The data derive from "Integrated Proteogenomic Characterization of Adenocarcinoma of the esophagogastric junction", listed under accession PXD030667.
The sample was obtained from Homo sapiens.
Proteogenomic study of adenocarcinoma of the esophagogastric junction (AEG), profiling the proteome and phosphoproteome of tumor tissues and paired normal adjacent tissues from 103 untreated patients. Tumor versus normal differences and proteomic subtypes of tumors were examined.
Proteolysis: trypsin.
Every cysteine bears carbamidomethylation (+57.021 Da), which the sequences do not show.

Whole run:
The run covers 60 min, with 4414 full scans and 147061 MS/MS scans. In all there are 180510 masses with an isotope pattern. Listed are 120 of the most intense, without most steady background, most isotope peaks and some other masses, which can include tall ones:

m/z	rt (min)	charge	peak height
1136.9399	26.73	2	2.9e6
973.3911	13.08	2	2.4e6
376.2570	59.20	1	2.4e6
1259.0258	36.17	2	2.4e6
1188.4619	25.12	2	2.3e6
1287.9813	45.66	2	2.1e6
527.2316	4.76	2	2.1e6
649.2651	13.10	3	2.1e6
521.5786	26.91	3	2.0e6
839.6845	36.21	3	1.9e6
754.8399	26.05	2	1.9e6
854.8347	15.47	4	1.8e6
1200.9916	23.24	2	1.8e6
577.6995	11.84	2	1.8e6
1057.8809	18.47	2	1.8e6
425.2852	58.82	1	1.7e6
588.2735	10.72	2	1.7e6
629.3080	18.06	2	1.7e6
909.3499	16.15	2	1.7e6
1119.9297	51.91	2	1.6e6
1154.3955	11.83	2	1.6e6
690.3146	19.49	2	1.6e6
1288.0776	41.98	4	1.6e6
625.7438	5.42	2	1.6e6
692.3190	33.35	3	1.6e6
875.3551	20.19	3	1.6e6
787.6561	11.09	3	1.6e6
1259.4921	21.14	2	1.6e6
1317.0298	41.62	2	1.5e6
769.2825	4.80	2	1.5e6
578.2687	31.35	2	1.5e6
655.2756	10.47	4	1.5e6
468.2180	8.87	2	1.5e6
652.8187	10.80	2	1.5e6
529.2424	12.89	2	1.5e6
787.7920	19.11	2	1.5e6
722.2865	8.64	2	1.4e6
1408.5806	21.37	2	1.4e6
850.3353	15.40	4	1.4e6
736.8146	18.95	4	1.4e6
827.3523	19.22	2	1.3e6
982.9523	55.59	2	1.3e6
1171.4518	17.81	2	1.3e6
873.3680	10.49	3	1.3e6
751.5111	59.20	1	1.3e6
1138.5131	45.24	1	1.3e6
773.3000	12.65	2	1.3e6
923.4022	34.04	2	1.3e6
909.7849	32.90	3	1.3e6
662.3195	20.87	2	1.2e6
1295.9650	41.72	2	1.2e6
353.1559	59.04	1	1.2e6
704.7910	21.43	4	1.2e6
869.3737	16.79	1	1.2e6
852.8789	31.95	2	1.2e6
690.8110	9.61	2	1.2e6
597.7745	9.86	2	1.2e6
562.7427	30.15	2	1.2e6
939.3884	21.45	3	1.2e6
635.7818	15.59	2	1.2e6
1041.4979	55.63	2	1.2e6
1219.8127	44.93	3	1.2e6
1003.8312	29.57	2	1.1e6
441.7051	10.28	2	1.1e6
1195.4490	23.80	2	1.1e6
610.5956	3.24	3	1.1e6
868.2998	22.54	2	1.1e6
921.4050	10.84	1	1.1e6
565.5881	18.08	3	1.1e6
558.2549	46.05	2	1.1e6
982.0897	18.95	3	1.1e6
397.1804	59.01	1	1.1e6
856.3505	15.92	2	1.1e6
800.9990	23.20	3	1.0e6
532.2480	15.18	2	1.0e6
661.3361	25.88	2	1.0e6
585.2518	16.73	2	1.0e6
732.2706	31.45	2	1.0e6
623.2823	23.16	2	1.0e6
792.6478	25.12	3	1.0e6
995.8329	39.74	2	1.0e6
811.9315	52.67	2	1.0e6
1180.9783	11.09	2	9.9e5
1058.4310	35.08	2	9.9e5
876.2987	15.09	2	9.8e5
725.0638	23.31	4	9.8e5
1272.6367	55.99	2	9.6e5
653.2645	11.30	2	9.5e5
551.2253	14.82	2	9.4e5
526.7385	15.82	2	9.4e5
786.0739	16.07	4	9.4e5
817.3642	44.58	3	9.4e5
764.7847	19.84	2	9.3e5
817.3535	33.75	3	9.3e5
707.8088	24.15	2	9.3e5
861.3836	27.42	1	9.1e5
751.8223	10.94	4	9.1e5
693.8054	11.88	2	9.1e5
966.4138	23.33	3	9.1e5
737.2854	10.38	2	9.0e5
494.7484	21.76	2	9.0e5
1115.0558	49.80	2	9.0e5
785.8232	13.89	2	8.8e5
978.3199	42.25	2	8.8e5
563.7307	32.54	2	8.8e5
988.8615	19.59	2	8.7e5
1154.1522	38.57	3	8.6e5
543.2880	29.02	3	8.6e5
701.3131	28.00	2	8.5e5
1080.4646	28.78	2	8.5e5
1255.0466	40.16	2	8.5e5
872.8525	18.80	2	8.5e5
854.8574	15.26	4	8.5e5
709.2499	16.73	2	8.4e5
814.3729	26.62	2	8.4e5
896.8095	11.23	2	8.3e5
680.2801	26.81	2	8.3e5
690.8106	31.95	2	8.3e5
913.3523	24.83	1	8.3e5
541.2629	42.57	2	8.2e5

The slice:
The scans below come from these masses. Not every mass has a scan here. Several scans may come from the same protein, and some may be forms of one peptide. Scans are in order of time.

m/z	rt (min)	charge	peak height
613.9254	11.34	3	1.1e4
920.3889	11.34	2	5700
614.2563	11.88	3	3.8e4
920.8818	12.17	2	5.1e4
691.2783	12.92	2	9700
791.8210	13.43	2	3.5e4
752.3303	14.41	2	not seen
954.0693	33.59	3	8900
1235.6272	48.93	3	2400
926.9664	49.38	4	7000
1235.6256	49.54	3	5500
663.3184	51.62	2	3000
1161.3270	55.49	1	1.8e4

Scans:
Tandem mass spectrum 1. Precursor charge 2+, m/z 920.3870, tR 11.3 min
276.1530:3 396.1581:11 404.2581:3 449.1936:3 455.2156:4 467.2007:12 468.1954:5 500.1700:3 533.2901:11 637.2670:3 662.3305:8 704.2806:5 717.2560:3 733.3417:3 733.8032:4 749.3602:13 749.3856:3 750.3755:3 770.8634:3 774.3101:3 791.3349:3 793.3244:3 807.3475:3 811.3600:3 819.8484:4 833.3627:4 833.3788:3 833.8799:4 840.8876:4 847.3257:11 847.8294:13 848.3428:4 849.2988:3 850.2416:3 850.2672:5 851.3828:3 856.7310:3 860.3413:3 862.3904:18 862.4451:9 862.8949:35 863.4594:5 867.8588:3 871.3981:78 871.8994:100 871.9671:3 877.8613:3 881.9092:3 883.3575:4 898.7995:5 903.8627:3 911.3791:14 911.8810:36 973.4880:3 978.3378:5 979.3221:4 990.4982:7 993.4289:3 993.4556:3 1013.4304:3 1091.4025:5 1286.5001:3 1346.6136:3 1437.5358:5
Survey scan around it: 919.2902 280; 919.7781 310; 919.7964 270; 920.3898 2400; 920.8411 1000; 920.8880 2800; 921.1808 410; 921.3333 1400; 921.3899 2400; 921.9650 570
Fragment annotation: 276.1530 = y2 | 533.2901 = y4 | 662.3305 = y5 | 749.3602 = y6 | 862.4451 = y7 | 990.4982 = y8 | 791.3349 = y13++ | 819.8484 = y14++ | 396.1581 = b4 | 467.2007 = b5 | 850.2672 = b8 | 978.3378 = b9 | 1091.4025 = b10 | 847.3257 = b15++ | 973.4880 = y8-NH3 | 1346.6136 = y12-H3PO4 | 770.8634 = y14-H3PO4++ | 867.8588 = y15-H2O++ | 449.1936 = b5-H2O | 637.2670 = b7-H3PO4 | 993.4289 = b10-H3PO4 | 774.3101 = b14-NH3++ | 871.3981 = precursor-H3PO4++ | 911.3791 = precursor-H2O++ | 911.8810 = precursor-NH3++ | 847.8294 = b15++ isotope | 871.8994 = precursor-H3PO4++ isotope
Candidates, best first:
1) SNGHAS(ph)TDQLSEEKEK [moderate, 65%]
2) SNGHAST(ph)DQLSEEKEK [very weak, 35%]

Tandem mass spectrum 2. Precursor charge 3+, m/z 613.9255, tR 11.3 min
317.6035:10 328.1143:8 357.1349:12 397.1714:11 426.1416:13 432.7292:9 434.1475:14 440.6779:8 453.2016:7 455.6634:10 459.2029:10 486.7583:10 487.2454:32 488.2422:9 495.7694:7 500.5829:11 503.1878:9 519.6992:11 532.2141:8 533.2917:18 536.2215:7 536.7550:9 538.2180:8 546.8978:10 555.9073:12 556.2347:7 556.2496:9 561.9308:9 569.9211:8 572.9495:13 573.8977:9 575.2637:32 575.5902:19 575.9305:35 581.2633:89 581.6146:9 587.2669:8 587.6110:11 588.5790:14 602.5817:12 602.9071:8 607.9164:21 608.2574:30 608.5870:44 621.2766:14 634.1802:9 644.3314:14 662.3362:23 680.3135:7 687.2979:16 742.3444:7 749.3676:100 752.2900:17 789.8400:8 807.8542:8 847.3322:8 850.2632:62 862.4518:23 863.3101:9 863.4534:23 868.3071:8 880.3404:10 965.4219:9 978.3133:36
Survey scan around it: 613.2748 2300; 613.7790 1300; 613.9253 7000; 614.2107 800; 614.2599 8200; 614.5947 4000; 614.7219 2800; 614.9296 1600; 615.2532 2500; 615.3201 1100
Fragment annotation: 533.2917 = y4 | 662.3362 = y5 | 749.3676 = y6 | 862.4518 = y7 | 687.2979 = y11++ | 317.6035 = b6++ | 850.2632 = b8 | 847.3322 = b15++ | 644.3314 = y5-H2O | 486.7583 = y8-H2O++ | 487.2454 = y8-NH3++ | 742.3444 = y13-H3PO4++ | 536.2215 = b6-H3PO4 | 752.2900 = b8-H3PO4 | 880.3404 = b9-H3PO4 | 440.6779 = b9-H3PO4++ | 581.2633 = precursor-H3PO4+++ | 607.9164 = precursor-H2O+++ | 608.2574 = precursor-NH3+++ | 608.5870 = precursor-NH3+++ isotope | 863.4534 = y7 isotope
Candidates, best first:
1) SNGHAS(ph)TDQLSEEKEK [moderate, 70%]
2) SNGHAST(ph)DQLSEEKEK [very weak, 15%]
3) S(ph)NGHASTDQLSEEKEK [very weak, 10%]

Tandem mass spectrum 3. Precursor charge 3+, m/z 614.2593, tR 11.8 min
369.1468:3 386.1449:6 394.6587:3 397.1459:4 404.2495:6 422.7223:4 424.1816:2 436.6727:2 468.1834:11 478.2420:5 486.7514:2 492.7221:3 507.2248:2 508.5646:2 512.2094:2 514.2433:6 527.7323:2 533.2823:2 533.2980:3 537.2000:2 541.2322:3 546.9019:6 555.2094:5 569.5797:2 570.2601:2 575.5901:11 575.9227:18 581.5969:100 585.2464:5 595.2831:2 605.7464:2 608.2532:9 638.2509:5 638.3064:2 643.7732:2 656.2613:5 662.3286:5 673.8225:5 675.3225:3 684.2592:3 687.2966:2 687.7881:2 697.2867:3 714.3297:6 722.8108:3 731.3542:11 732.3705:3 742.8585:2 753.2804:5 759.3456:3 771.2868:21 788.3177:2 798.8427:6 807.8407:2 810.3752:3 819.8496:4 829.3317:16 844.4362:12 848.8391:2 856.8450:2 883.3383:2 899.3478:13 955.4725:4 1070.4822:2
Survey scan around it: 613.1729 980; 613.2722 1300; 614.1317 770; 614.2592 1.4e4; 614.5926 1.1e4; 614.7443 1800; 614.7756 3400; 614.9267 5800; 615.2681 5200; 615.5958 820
Fragment annotation: 404.2495 = y3 | 533.2980 = y4 | 662.3286 = y5 | 829.3317 = y6 | 1070.4822 = y8 | 643.7732 = y10++ | 687.2966 = y11++ | 722.8108 = y12++ | 819.8496 = y14++ | 546.9019 = y14+++ | 585.2464 = y15+++ | 397.1459 = b4 | 468.1834 = b5 | 555.2094 = b6 | 656.2613 = b7 | 771.2868 = b8 | 386.1449 = b8++ | 899.3478 = b9 | 731.3542 = y6-H3PO4 | 844.4362 = y7-H3PO4 | 422.7223 = y7-H3PO4++ | 486.7514 = y8-H3PO4++ | 638.3064 = y11-H3PO4++ | 673.8225 = y12-H3PO4++ | 537.2000 = b6-H2O | 638.2509 = b7-H2O | 753.2804 = b8-H2O | 541.2322 = b11-H3PO4++ | 605.7464 = b12-H3PO4++ | 798.8427 = b15-H3PO4++ | 581.5969 = precursor-H3PO4+++ | 608.2532 = precursor-H2O+++
Candidates, best first:
1) SN(deam)GHASTDQLS(ph)EEKEK [strong, 90%]

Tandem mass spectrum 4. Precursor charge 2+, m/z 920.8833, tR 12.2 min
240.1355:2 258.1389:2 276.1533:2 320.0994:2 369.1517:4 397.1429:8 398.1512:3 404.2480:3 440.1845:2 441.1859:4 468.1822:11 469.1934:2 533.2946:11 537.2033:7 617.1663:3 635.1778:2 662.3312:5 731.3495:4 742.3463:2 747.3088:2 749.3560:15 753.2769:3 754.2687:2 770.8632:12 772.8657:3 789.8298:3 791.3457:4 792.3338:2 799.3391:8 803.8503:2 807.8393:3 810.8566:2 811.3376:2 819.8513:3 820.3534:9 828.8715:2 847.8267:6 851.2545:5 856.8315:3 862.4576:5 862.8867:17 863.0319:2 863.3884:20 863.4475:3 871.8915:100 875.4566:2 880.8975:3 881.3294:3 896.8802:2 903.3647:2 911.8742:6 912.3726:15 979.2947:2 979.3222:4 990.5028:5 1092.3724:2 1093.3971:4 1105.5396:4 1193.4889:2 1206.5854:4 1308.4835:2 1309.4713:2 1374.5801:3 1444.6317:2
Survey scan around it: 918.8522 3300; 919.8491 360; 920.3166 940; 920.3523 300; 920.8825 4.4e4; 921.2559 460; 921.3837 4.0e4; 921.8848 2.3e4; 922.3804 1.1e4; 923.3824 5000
The same neutral mass as scan 3, in a different charge state and at about the same time. A modification may sit on another residue here, which would move the fragments between the two sites. The peaks in common include scan 3's y3, y4 and y5.
Fragment annotation: 276.1533 = y2 | 404.2480 = y3 | 533.2946 = y4 | 662.3312 = y5 | 749.3560 = y6 | 862.4576 = y7 | 990.5028 = y8 | 1105.5396 = y9 | 1206.5854 = y10 | 635.1778 = b6 | 851.2545 = b8 | 979.3222 = b9 | 1308.4835 = b12 | 847.8267 = b15++ | 731.3495 = y6-H2O | 742.3463 = y13-H2O++ | 770.8632 = y14-H2O++ | 828.8715 = y15-NH3++ | 537.2033 = b6-H3PO4 | 617.1663 = b6-H2O | 753.2769 = b8-H3PO4 | 881.3294 = b9-H3PO4 | 871.8915 = precursor-H3PO4++ | 911.8742 = precursor-H2O++ | 912.3726 = precursor-NH3++
Candidates, best first:
1) S(ph)N(deam)GHASTDQLSEEKEK [strong, 90%]

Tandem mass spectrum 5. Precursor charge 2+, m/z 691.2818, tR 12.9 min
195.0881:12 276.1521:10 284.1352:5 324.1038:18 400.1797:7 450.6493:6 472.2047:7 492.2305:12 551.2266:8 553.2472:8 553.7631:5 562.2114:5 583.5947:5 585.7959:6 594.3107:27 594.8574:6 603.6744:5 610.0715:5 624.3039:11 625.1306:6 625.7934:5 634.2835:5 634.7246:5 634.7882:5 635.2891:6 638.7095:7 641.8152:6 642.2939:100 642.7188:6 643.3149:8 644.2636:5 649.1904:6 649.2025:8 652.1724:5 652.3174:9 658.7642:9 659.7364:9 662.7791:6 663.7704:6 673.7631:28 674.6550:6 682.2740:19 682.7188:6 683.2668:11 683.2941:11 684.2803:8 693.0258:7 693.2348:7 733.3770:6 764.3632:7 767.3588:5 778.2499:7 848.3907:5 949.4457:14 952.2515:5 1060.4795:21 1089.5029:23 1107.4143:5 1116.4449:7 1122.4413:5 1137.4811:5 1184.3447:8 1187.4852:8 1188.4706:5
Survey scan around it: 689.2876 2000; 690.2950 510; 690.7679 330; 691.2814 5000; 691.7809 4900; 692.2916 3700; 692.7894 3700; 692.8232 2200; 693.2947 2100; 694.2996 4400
Fragment annotation: 276.1521 = y2 | 492.2305 = y4 | 733.3770 = y6 | 848.3907 = y7 | 949.4457 = y8 | 1116.4449 = y9 | 1187.4852 = y10 | 662.7791 = y11++ | 195.0881 = b2 | 649.2025 = b6 | 1089.5029 = y10-H3PO4 | 551.2266 = b6-H3PO4 | 1137.4811 = b11-H3PO4 | 642.2939 = precursor-H3PO4++ | 682.2740 = precursor-H2O++
Candidates, best first:
1) GHAS(ph)TDQLSEEK [strong, 95%]

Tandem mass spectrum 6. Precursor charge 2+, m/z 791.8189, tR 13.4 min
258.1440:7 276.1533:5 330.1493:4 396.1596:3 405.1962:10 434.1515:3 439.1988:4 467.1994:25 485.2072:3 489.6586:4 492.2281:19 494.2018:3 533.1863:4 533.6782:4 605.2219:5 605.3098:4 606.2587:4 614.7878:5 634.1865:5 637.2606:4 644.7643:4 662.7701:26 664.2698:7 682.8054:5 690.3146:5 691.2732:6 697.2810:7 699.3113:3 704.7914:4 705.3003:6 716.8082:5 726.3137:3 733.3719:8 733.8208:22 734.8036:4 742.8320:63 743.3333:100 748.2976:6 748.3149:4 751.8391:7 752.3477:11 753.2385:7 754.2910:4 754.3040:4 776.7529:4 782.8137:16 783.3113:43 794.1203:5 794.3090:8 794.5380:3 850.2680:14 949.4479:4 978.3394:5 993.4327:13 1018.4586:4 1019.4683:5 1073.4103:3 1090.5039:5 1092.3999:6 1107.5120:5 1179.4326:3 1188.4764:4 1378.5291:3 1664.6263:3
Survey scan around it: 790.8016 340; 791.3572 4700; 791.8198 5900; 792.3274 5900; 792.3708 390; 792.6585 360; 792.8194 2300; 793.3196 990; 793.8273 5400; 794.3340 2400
Compared with scan 5, the neutral mass is about 201.07 Da heavier. Recurring here: scan 5's y2, y4, y6, y8 and y11++. Moved by the same mass: that scan's b2 to 396.1596 (b4 here), b6 to 850.2680 (b8 here).
Fragment annotation: 276.1533 = y2 | 405.1962 = y3 | 492.2281 = y4 | 605.3098 = y5 | 733.3719 = y6 | 949.4479 = y8 | 662.7701 = y11++ | 691.2732 = y12++ | 748.3149 = y13++ | 396.1596 = b4 | 467.1994 = b5 | 634.1865 = b6 | 850.2680 = b8 | 978.3394 = b9 | 489.6586 = b9++ | 258.1440 = y2-H2O | 1018.4586 = y9-H3PO4 | 699.3113 = y13-H3PO4++ | 637.2606 = b7-H3PO4 | 993.4327 = b10-H3PO4 | 1073.4103 = b10-H2O | 742.8320 = precursor-H3PO4++ | 782.8137 = precursor-H2O++ | 783.3113 = precursor-NH3++ | 743.3333 = precursor-H3PO4++ isotope | 1019.4683 = y9-H3PO4 isotope
Candidates, best first:
1) SNGHAS(ph)TDQLSEEK [very strong, 98%]

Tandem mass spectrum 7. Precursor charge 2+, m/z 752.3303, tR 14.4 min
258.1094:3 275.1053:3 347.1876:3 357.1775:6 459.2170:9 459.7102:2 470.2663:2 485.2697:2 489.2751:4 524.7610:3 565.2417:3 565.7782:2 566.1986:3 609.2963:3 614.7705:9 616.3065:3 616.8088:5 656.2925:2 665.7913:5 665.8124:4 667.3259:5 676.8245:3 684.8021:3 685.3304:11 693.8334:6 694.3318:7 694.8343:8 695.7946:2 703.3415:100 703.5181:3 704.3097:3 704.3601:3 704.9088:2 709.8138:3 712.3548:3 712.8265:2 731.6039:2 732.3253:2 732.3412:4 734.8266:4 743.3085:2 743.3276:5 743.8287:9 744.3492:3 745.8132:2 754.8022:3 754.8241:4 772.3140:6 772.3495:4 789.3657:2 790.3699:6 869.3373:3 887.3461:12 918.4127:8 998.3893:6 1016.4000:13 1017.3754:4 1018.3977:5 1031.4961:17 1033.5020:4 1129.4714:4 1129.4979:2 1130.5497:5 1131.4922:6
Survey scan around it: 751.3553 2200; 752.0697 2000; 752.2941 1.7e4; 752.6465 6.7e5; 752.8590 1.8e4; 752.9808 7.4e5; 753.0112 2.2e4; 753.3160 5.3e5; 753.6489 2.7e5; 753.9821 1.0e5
Fragment annotation: 1016.4000 = y8 | 1129.4714 = y9 | 565.2417 = y9++ | 704.3601 = b7 | 918.4127 = y8-H3PO4 | 998.3893 = y8-H2O | 459.7102 = y8-H3PO4++ | 1031.4961 = y9-H3PO4 | 357.1775 = b4-H2O | 470.2663 = b5-H2O | 703.3415 = precursor-H3PO4++ | 743.3276 = precursor-H2O++ | 743.8287 = precursor-NH3++
Candidates, best first:
1) TVSSLSEDLES(ph)TR [weak, 45%]
2) TVSSLS(ph)EDLESTR [very weak, 25%]
3) TVSSLSEDLEST(ph)R [very weak, 15%]
4) none of these [very weak, 15%]

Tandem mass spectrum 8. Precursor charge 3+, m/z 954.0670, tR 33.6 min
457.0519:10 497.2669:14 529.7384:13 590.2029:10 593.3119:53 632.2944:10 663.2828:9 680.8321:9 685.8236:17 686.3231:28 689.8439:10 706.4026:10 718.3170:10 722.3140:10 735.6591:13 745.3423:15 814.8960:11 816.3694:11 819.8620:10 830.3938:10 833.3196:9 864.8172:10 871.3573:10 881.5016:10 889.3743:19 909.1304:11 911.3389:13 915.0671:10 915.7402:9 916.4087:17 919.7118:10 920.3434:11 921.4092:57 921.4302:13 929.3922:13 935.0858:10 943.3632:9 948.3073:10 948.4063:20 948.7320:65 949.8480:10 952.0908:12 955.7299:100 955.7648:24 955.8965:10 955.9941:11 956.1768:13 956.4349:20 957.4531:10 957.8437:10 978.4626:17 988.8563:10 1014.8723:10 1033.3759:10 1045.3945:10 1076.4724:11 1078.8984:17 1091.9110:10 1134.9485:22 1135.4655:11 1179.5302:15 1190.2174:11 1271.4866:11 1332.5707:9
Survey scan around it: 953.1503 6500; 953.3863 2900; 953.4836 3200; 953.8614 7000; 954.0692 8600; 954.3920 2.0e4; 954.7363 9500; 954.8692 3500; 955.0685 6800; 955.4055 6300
Fragment annotation: 593.3119 = y5 | 706.4026 = y6 | 497.2669 = y9++ | 685.8236 = y12++ | 1179.5302 = y22++ | 590.2029 = b7 | 956.4349 = y17-NH3++ | 1033.3759 = b21-H2O++ | 921.4092 = precursor-H3PO4+++ | 948.4063 = precursor-NH3+++ | 686.3231 = y12++ isotope
Candidates, best first:
1) DGGSEGSGGNNDGEKEPS(ph)LTDAIPSHPR [very weak, 35%]
2) DGGSEGSGGNNDGEKEPSLT(ph)DAIPSHPR [very weak, 20%]
3) none of these [weak, 45%]

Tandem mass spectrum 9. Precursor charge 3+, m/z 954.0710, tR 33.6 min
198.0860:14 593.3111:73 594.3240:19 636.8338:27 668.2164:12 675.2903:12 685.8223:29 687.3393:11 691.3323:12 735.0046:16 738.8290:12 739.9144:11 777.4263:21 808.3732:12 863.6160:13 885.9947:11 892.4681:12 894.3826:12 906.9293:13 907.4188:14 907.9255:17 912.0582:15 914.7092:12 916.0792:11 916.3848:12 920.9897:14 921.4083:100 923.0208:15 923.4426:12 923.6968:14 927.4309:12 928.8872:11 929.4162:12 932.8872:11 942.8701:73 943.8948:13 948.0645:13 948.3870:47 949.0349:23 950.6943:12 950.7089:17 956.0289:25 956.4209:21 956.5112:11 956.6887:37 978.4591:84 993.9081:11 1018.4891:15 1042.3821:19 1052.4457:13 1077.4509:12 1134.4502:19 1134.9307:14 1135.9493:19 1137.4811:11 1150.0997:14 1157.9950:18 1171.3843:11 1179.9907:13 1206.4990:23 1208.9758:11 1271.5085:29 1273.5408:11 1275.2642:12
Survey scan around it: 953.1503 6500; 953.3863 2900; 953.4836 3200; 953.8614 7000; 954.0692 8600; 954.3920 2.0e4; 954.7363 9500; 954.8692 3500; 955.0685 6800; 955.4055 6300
Fragment annotation: 593.3111 = y5 | 777.4263 = y7 | 892.4681 = y8 | 685.8223 = y12++ | 907.4188 = y16++ | 1042.3821 = b21++ | 1134.4502 = b23++ | 636.8338 = y12-H3PO4++ | 956.4209 = y17-NH3++ | 921.4083 = precursor-H3PO4+++ | 948.0645 = precursor-H2O+++ | 948.3870 = precursor-NH3+++ | 907.9255 = y16++ isotope
Candidates, best first:
1) DGGSEGSGGNNDGEKEPS(ph)LTDAIPSHPR [weak, 45%]
2) DGGSEGSGGNNDGEKEPSLT(ph)DAIPSHPR [very weak, 15%]
3) none of these [weak, 40%]

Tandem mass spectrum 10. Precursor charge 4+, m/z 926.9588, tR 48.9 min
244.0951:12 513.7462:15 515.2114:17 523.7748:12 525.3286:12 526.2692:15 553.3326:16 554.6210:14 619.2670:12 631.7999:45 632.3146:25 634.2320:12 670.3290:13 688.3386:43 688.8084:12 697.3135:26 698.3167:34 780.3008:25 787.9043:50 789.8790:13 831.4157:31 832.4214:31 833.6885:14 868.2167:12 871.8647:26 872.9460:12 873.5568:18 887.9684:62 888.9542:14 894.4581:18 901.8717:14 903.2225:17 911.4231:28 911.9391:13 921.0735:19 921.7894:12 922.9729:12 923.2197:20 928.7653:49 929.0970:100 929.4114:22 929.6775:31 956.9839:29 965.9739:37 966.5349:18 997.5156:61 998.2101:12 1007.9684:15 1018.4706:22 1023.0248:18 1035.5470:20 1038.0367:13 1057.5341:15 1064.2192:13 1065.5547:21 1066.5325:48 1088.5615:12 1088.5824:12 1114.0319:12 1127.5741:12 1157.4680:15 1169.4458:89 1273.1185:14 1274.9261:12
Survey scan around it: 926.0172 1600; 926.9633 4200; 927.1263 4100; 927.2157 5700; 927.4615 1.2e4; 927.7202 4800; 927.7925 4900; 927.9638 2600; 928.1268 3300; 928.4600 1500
Fragment annotation: 787.9043 = y14++ | 831.4157 = y15++ | 554.6210 = y15+++ | 887.9684 = y16++ | 1038.0367 = y19++ | 997.5156 = y28+++ | 1064.2192 = y30+++ | 515.2114 = b5 | 965.9739 = b19++ | 697.3135 = b7-H2O | 956.9839 = b19-H2O++ | 1057.5341 = b21-NH3++
Candidates, best first:
1) AEQDASIPPGTHEALLQTALSPPPPPTRPVS(ph)PPQK [weak, 45%]
2) none of these [weak, 55%]

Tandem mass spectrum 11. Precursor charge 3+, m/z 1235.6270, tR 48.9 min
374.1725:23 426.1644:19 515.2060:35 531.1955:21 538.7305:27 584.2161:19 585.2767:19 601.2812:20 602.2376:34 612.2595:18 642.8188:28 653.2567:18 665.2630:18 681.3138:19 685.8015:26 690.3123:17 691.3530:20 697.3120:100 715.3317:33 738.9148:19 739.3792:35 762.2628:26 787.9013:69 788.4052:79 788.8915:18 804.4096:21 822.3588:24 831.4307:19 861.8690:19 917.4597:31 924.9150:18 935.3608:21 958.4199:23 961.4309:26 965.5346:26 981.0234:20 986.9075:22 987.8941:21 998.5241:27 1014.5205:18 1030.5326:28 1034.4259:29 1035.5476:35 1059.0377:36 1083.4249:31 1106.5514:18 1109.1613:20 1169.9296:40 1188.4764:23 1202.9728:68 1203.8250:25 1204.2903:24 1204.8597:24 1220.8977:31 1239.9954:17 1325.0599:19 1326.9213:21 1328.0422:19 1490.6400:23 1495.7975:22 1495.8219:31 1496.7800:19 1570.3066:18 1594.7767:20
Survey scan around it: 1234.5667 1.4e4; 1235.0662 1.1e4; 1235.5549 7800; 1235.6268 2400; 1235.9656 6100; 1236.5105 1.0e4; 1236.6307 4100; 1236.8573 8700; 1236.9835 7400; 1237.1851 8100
Fragment annotation: 739.3792 = y13++ | 787.9013 = y14++ | 831.4307 = y15++ | 1495.7975 = y28++ | 515.2060 = b5 | 602.2376 = b6 | 715.3317 = b7 | 738.9148 = y14-H3PO4++ | 426.1644 = b4-H2O | 697.3120 = b7-H2O | 1202.9728 = precursor-H3PO4+++ | 788.4052 = y14++ isotope
Candidates, best first:
1) AEQDASIPPGTHEALLQTALSPPPPPTRPVS(ph)PPQK [weak, 55%]
2) none of these [weak, 45%]

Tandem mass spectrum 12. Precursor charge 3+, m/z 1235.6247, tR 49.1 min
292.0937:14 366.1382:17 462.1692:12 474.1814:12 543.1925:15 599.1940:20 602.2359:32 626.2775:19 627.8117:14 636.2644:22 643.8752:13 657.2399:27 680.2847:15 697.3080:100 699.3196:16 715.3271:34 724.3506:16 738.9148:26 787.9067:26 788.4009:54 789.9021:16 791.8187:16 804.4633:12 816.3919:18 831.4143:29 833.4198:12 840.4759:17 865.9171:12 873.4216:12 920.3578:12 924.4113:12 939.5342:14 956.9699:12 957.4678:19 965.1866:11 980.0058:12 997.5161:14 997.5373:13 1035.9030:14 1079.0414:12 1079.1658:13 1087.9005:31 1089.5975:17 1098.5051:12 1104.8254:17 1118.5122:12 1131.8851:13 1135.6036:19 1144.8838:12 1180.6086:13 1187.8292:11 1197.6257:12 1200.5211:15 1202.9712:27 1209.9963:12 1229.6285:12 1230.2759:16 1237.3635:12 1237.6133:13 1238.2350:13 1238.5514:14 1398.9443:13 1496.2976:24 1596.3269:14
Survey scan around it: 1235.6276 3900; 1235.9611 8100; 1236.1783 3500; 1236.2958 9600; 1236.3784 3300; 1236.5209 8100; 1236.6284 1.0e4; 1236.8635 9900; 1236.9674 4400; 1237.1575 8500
Fragment annotation: 636.2644 = y5 | 787.9067 = y14++ | 831.4143 = y15++ | 602.2359 = b6 | 715.3271 = b7 | 738.9148 = y14-H3PO4++ | 697.3080 = b7-H2O | 956.9699 = b19-H2O++ | 957.4678 = b19-NH3++ | 1202.9712 = precursor-H3PO4+++ | 1229.6285 = precursor-H2O+++
Candidates, best first:
1) AEQDASIPPGTHEALLQTALSPPPPPTRPVS(ph)PPQK [weak, 55%]
2) none of these [weak, 45%]

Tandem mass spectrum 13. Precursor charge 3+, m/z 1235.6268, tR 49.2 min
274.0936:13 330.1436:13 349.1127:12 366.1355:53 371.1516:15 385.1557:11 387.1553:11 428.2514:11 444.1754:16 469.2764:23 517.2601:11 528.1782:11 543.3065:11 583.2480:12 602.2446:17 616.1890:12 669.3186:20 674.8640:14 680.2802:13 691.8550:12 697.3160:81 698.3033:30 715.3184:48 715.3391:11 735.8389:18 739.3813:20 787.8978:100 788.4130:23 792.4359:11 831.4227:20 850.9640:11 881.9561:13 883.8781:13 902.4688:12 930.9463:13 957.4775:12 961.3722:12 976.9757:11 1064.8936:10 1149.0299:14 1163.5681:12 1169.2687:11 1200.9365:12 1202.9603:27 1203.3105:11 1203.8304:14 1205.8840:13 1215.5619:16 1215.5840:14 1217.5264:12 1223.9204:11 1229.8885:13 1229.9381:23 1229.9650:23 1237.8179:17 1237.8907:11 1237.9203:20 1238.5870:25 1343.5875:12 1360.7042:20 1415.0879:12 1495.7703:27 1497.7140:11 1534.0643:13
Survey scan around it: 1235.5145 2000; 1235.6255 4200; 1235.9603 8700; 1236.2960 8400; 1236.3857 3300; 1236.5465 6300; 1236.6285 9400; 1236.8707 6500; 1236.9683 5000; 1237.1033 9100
Fragment annotation: 469.2764 = y4 | 739.3813 = y13++ | 787.8978 = y14++ | 831.4227 = y15++ | 1495.7703 = y28++ | 444.1754 = b4 | 602.2446 = b6 | 715.3184 = b7 | 697.3160 = b7-H2O | 698.3033 = b7-NH3 | 957.4775 = b19-NH3++ | 1202.9603 = precursor-H3PO4+++ | 1229.9650 = precursor-NH3+++
Candidates, best first:
1) AEQDASIPPGTHEALLQTALSPPPPPTRPVS(ph)PPQK [weak, 55%]
2) none of these [weak, 45%]

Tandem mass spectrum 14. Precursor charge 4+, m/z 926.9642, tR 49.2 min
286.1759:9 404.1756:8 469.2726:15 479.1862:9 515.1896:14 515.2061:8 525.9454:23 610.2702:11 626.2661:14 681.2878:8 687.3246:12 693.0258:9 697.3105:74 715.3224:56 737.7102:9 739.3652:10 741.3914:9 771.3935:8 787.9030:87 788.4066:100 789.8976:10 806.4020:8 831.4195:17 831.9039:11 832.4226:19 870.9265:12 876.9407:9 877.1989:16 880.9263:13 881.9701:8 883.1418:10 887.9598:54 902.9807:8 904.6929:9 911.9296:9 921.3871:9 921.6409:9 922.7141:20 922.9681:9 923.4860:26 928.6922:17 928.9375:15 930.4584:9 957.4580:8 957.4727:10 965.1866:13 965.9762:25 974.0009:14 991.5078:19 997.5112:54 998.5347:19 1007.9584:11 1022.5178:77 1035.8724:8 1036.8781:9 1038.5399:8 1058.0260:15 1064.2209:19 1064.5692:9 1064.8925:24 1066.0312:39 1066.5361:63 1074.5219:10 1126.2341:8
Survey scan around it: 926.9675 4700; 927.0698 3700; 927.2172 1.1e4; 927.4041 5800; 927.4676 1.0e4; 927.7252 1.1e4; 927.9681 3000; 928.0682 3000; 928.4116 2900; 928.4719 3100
Fragment annotation: 469.2726 = y4 | 787.9030 = y14++ | 831.4195 = y15++ | 887.9598 = y16++ | 923.4860 = y17++ | 974.0009 = y18++ | 997.5112 = y28+++ | 1064.2209 = y30+++ | 1126.2341 = y32+++ | 515.2061 = b5 | 715.3224 = b7 | 930.4584 = b18++ | 965.9762 = b19++ | 1022.5178 = b20++ | 1066.0312 = b21++ | 697.3105 = b7-H2O | 870.9265 = b17-H2O++ | 957.4727 = b19-NH3++ | 687.3246 = a7 | 922.7141 = precursor-NH3++++ | 286.1759 = int. TAL | 788.4066 = y14++ isotope | 922.9681 = precursor-NH3++++ isotope | 1066.5361 = b21++ isotope
Candidates, best first:
1) AEQDASIPPGTHEALLQTALSPPPPPTRPVS(ph)PPQK [strong, 85%]
2) AEQDASIPPGTHEALLQTALSPPPPPT(ph)RPVSPPQK [very weak, 5%]

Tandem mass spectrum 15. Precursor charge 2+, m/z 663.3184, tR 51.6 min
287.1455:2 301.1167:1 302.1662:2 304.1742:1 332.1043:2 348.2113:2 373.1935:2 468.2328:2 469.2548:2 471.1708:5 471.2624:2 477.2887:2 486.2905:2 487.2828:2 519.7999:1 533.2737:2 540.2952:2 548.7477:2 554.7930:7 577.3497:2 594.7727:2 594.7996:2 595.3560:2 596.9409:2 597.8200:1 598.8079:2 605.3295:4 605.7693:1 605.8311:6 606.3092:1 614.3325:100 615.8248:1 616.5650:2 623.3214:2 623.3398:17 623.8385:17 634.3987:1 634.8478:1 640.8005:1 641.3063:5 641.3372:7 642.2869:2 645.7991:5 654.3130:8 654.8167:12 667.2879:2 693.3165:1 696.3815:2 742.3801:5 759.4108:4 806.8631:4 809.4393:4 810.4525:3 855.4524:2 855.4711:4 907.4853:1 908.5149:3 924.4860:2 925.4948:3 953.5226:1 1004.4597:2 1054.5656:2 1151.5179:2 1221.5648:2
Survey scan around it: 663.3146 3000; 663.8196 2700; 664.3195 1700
Fragment annotation: 469.2548 = y3 | 540.2952 = y4 | 641.3372 = y5 | 742.3801 = y6 | 855.4711 = y7 | 304.1742 = b2 | 471.1708 = b3 | 1004.4597 = b8 | 1151.5179 = b9 | 623.3214 = y5-H2O | 924.4860 = y8-H3PO4 | 287.1455 = b2-NH3 | 373.1935 = b3-H3PO4 | 486.2905 = b4-H3PO4 | 667.2879 = b5-H2O | 759.4108 = b7-H3PO4 | 614.3325 = precursor-H3PO4++ | 654.3130 = precursor-H2O++ | 654.8167 = precursor-NH3++
Candidates, best first:
1) FRS(ph)LTTAFFR [very strong, 99%]

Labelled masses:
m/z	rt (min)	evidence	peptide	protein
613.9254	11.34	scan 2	SNGHAS(ph)TDQLSEEKEK (site uncertain)	RAB27A
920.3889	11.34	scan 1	SNGHAS(ph)TDQLSEEKEK (site uncertain)	RAB27A
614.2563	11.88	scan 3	SN(deam)GHASTDQLS(ph)EEKEK	RAB27A
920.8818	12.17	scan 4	S(ph)N(deam)GHASTDQLSEEKEK	RAB27A
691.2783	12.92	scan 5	GHAS(ph)TDQLSEEK	RAB27A
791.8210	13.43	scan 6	SNGHAS(ph)TDQLSEEK	RAB27A
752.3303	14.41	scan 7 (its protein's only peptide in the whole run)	TVSSLSEDLES(ph)TR (site uncertain)	MMRN1 (rests on one peptide)
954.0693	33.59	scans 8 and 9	DGGSEGSGGNNDGEKEPS(ph)LTDAIPSHPR (only a guess)	INPP4B, if the peptide is right
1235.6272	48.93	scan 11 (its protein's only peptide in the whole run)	AEQDASIPPGTHEALLQTALSPPPPPTRPVS(ph)PPQK (uncertain)	POLL, if the peptide is right (rests on one peptide)
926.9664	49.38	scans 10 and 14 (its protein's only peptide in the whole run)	AEQDASIPPGTHEALLQTALSPPPPPTRPVS(ph)PPQK (site uncertain)	POLL (rests on one peptide)
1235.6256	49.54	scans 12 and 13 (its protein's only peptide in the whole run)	AEQDASIPPGTHEALLQTALSPPPPPTRPVS(ph)PPQK (uncertain)	POLL, if the peptide is right (rests on one peptide)
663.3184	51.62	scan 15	FRS(ph)LTTAFFR	RAB27A (or a close relative)
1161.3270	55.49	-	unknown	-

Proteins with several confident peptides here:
- Scans 1, 2, 3, 4, 5, 6 and 15: 4 peptides of Ras-related protein Rab-27A (RAB27A, P51159). These scans cover residues 81-90 and 201-216 of its 221 residues. 1 of the peptides could also come from a close relative.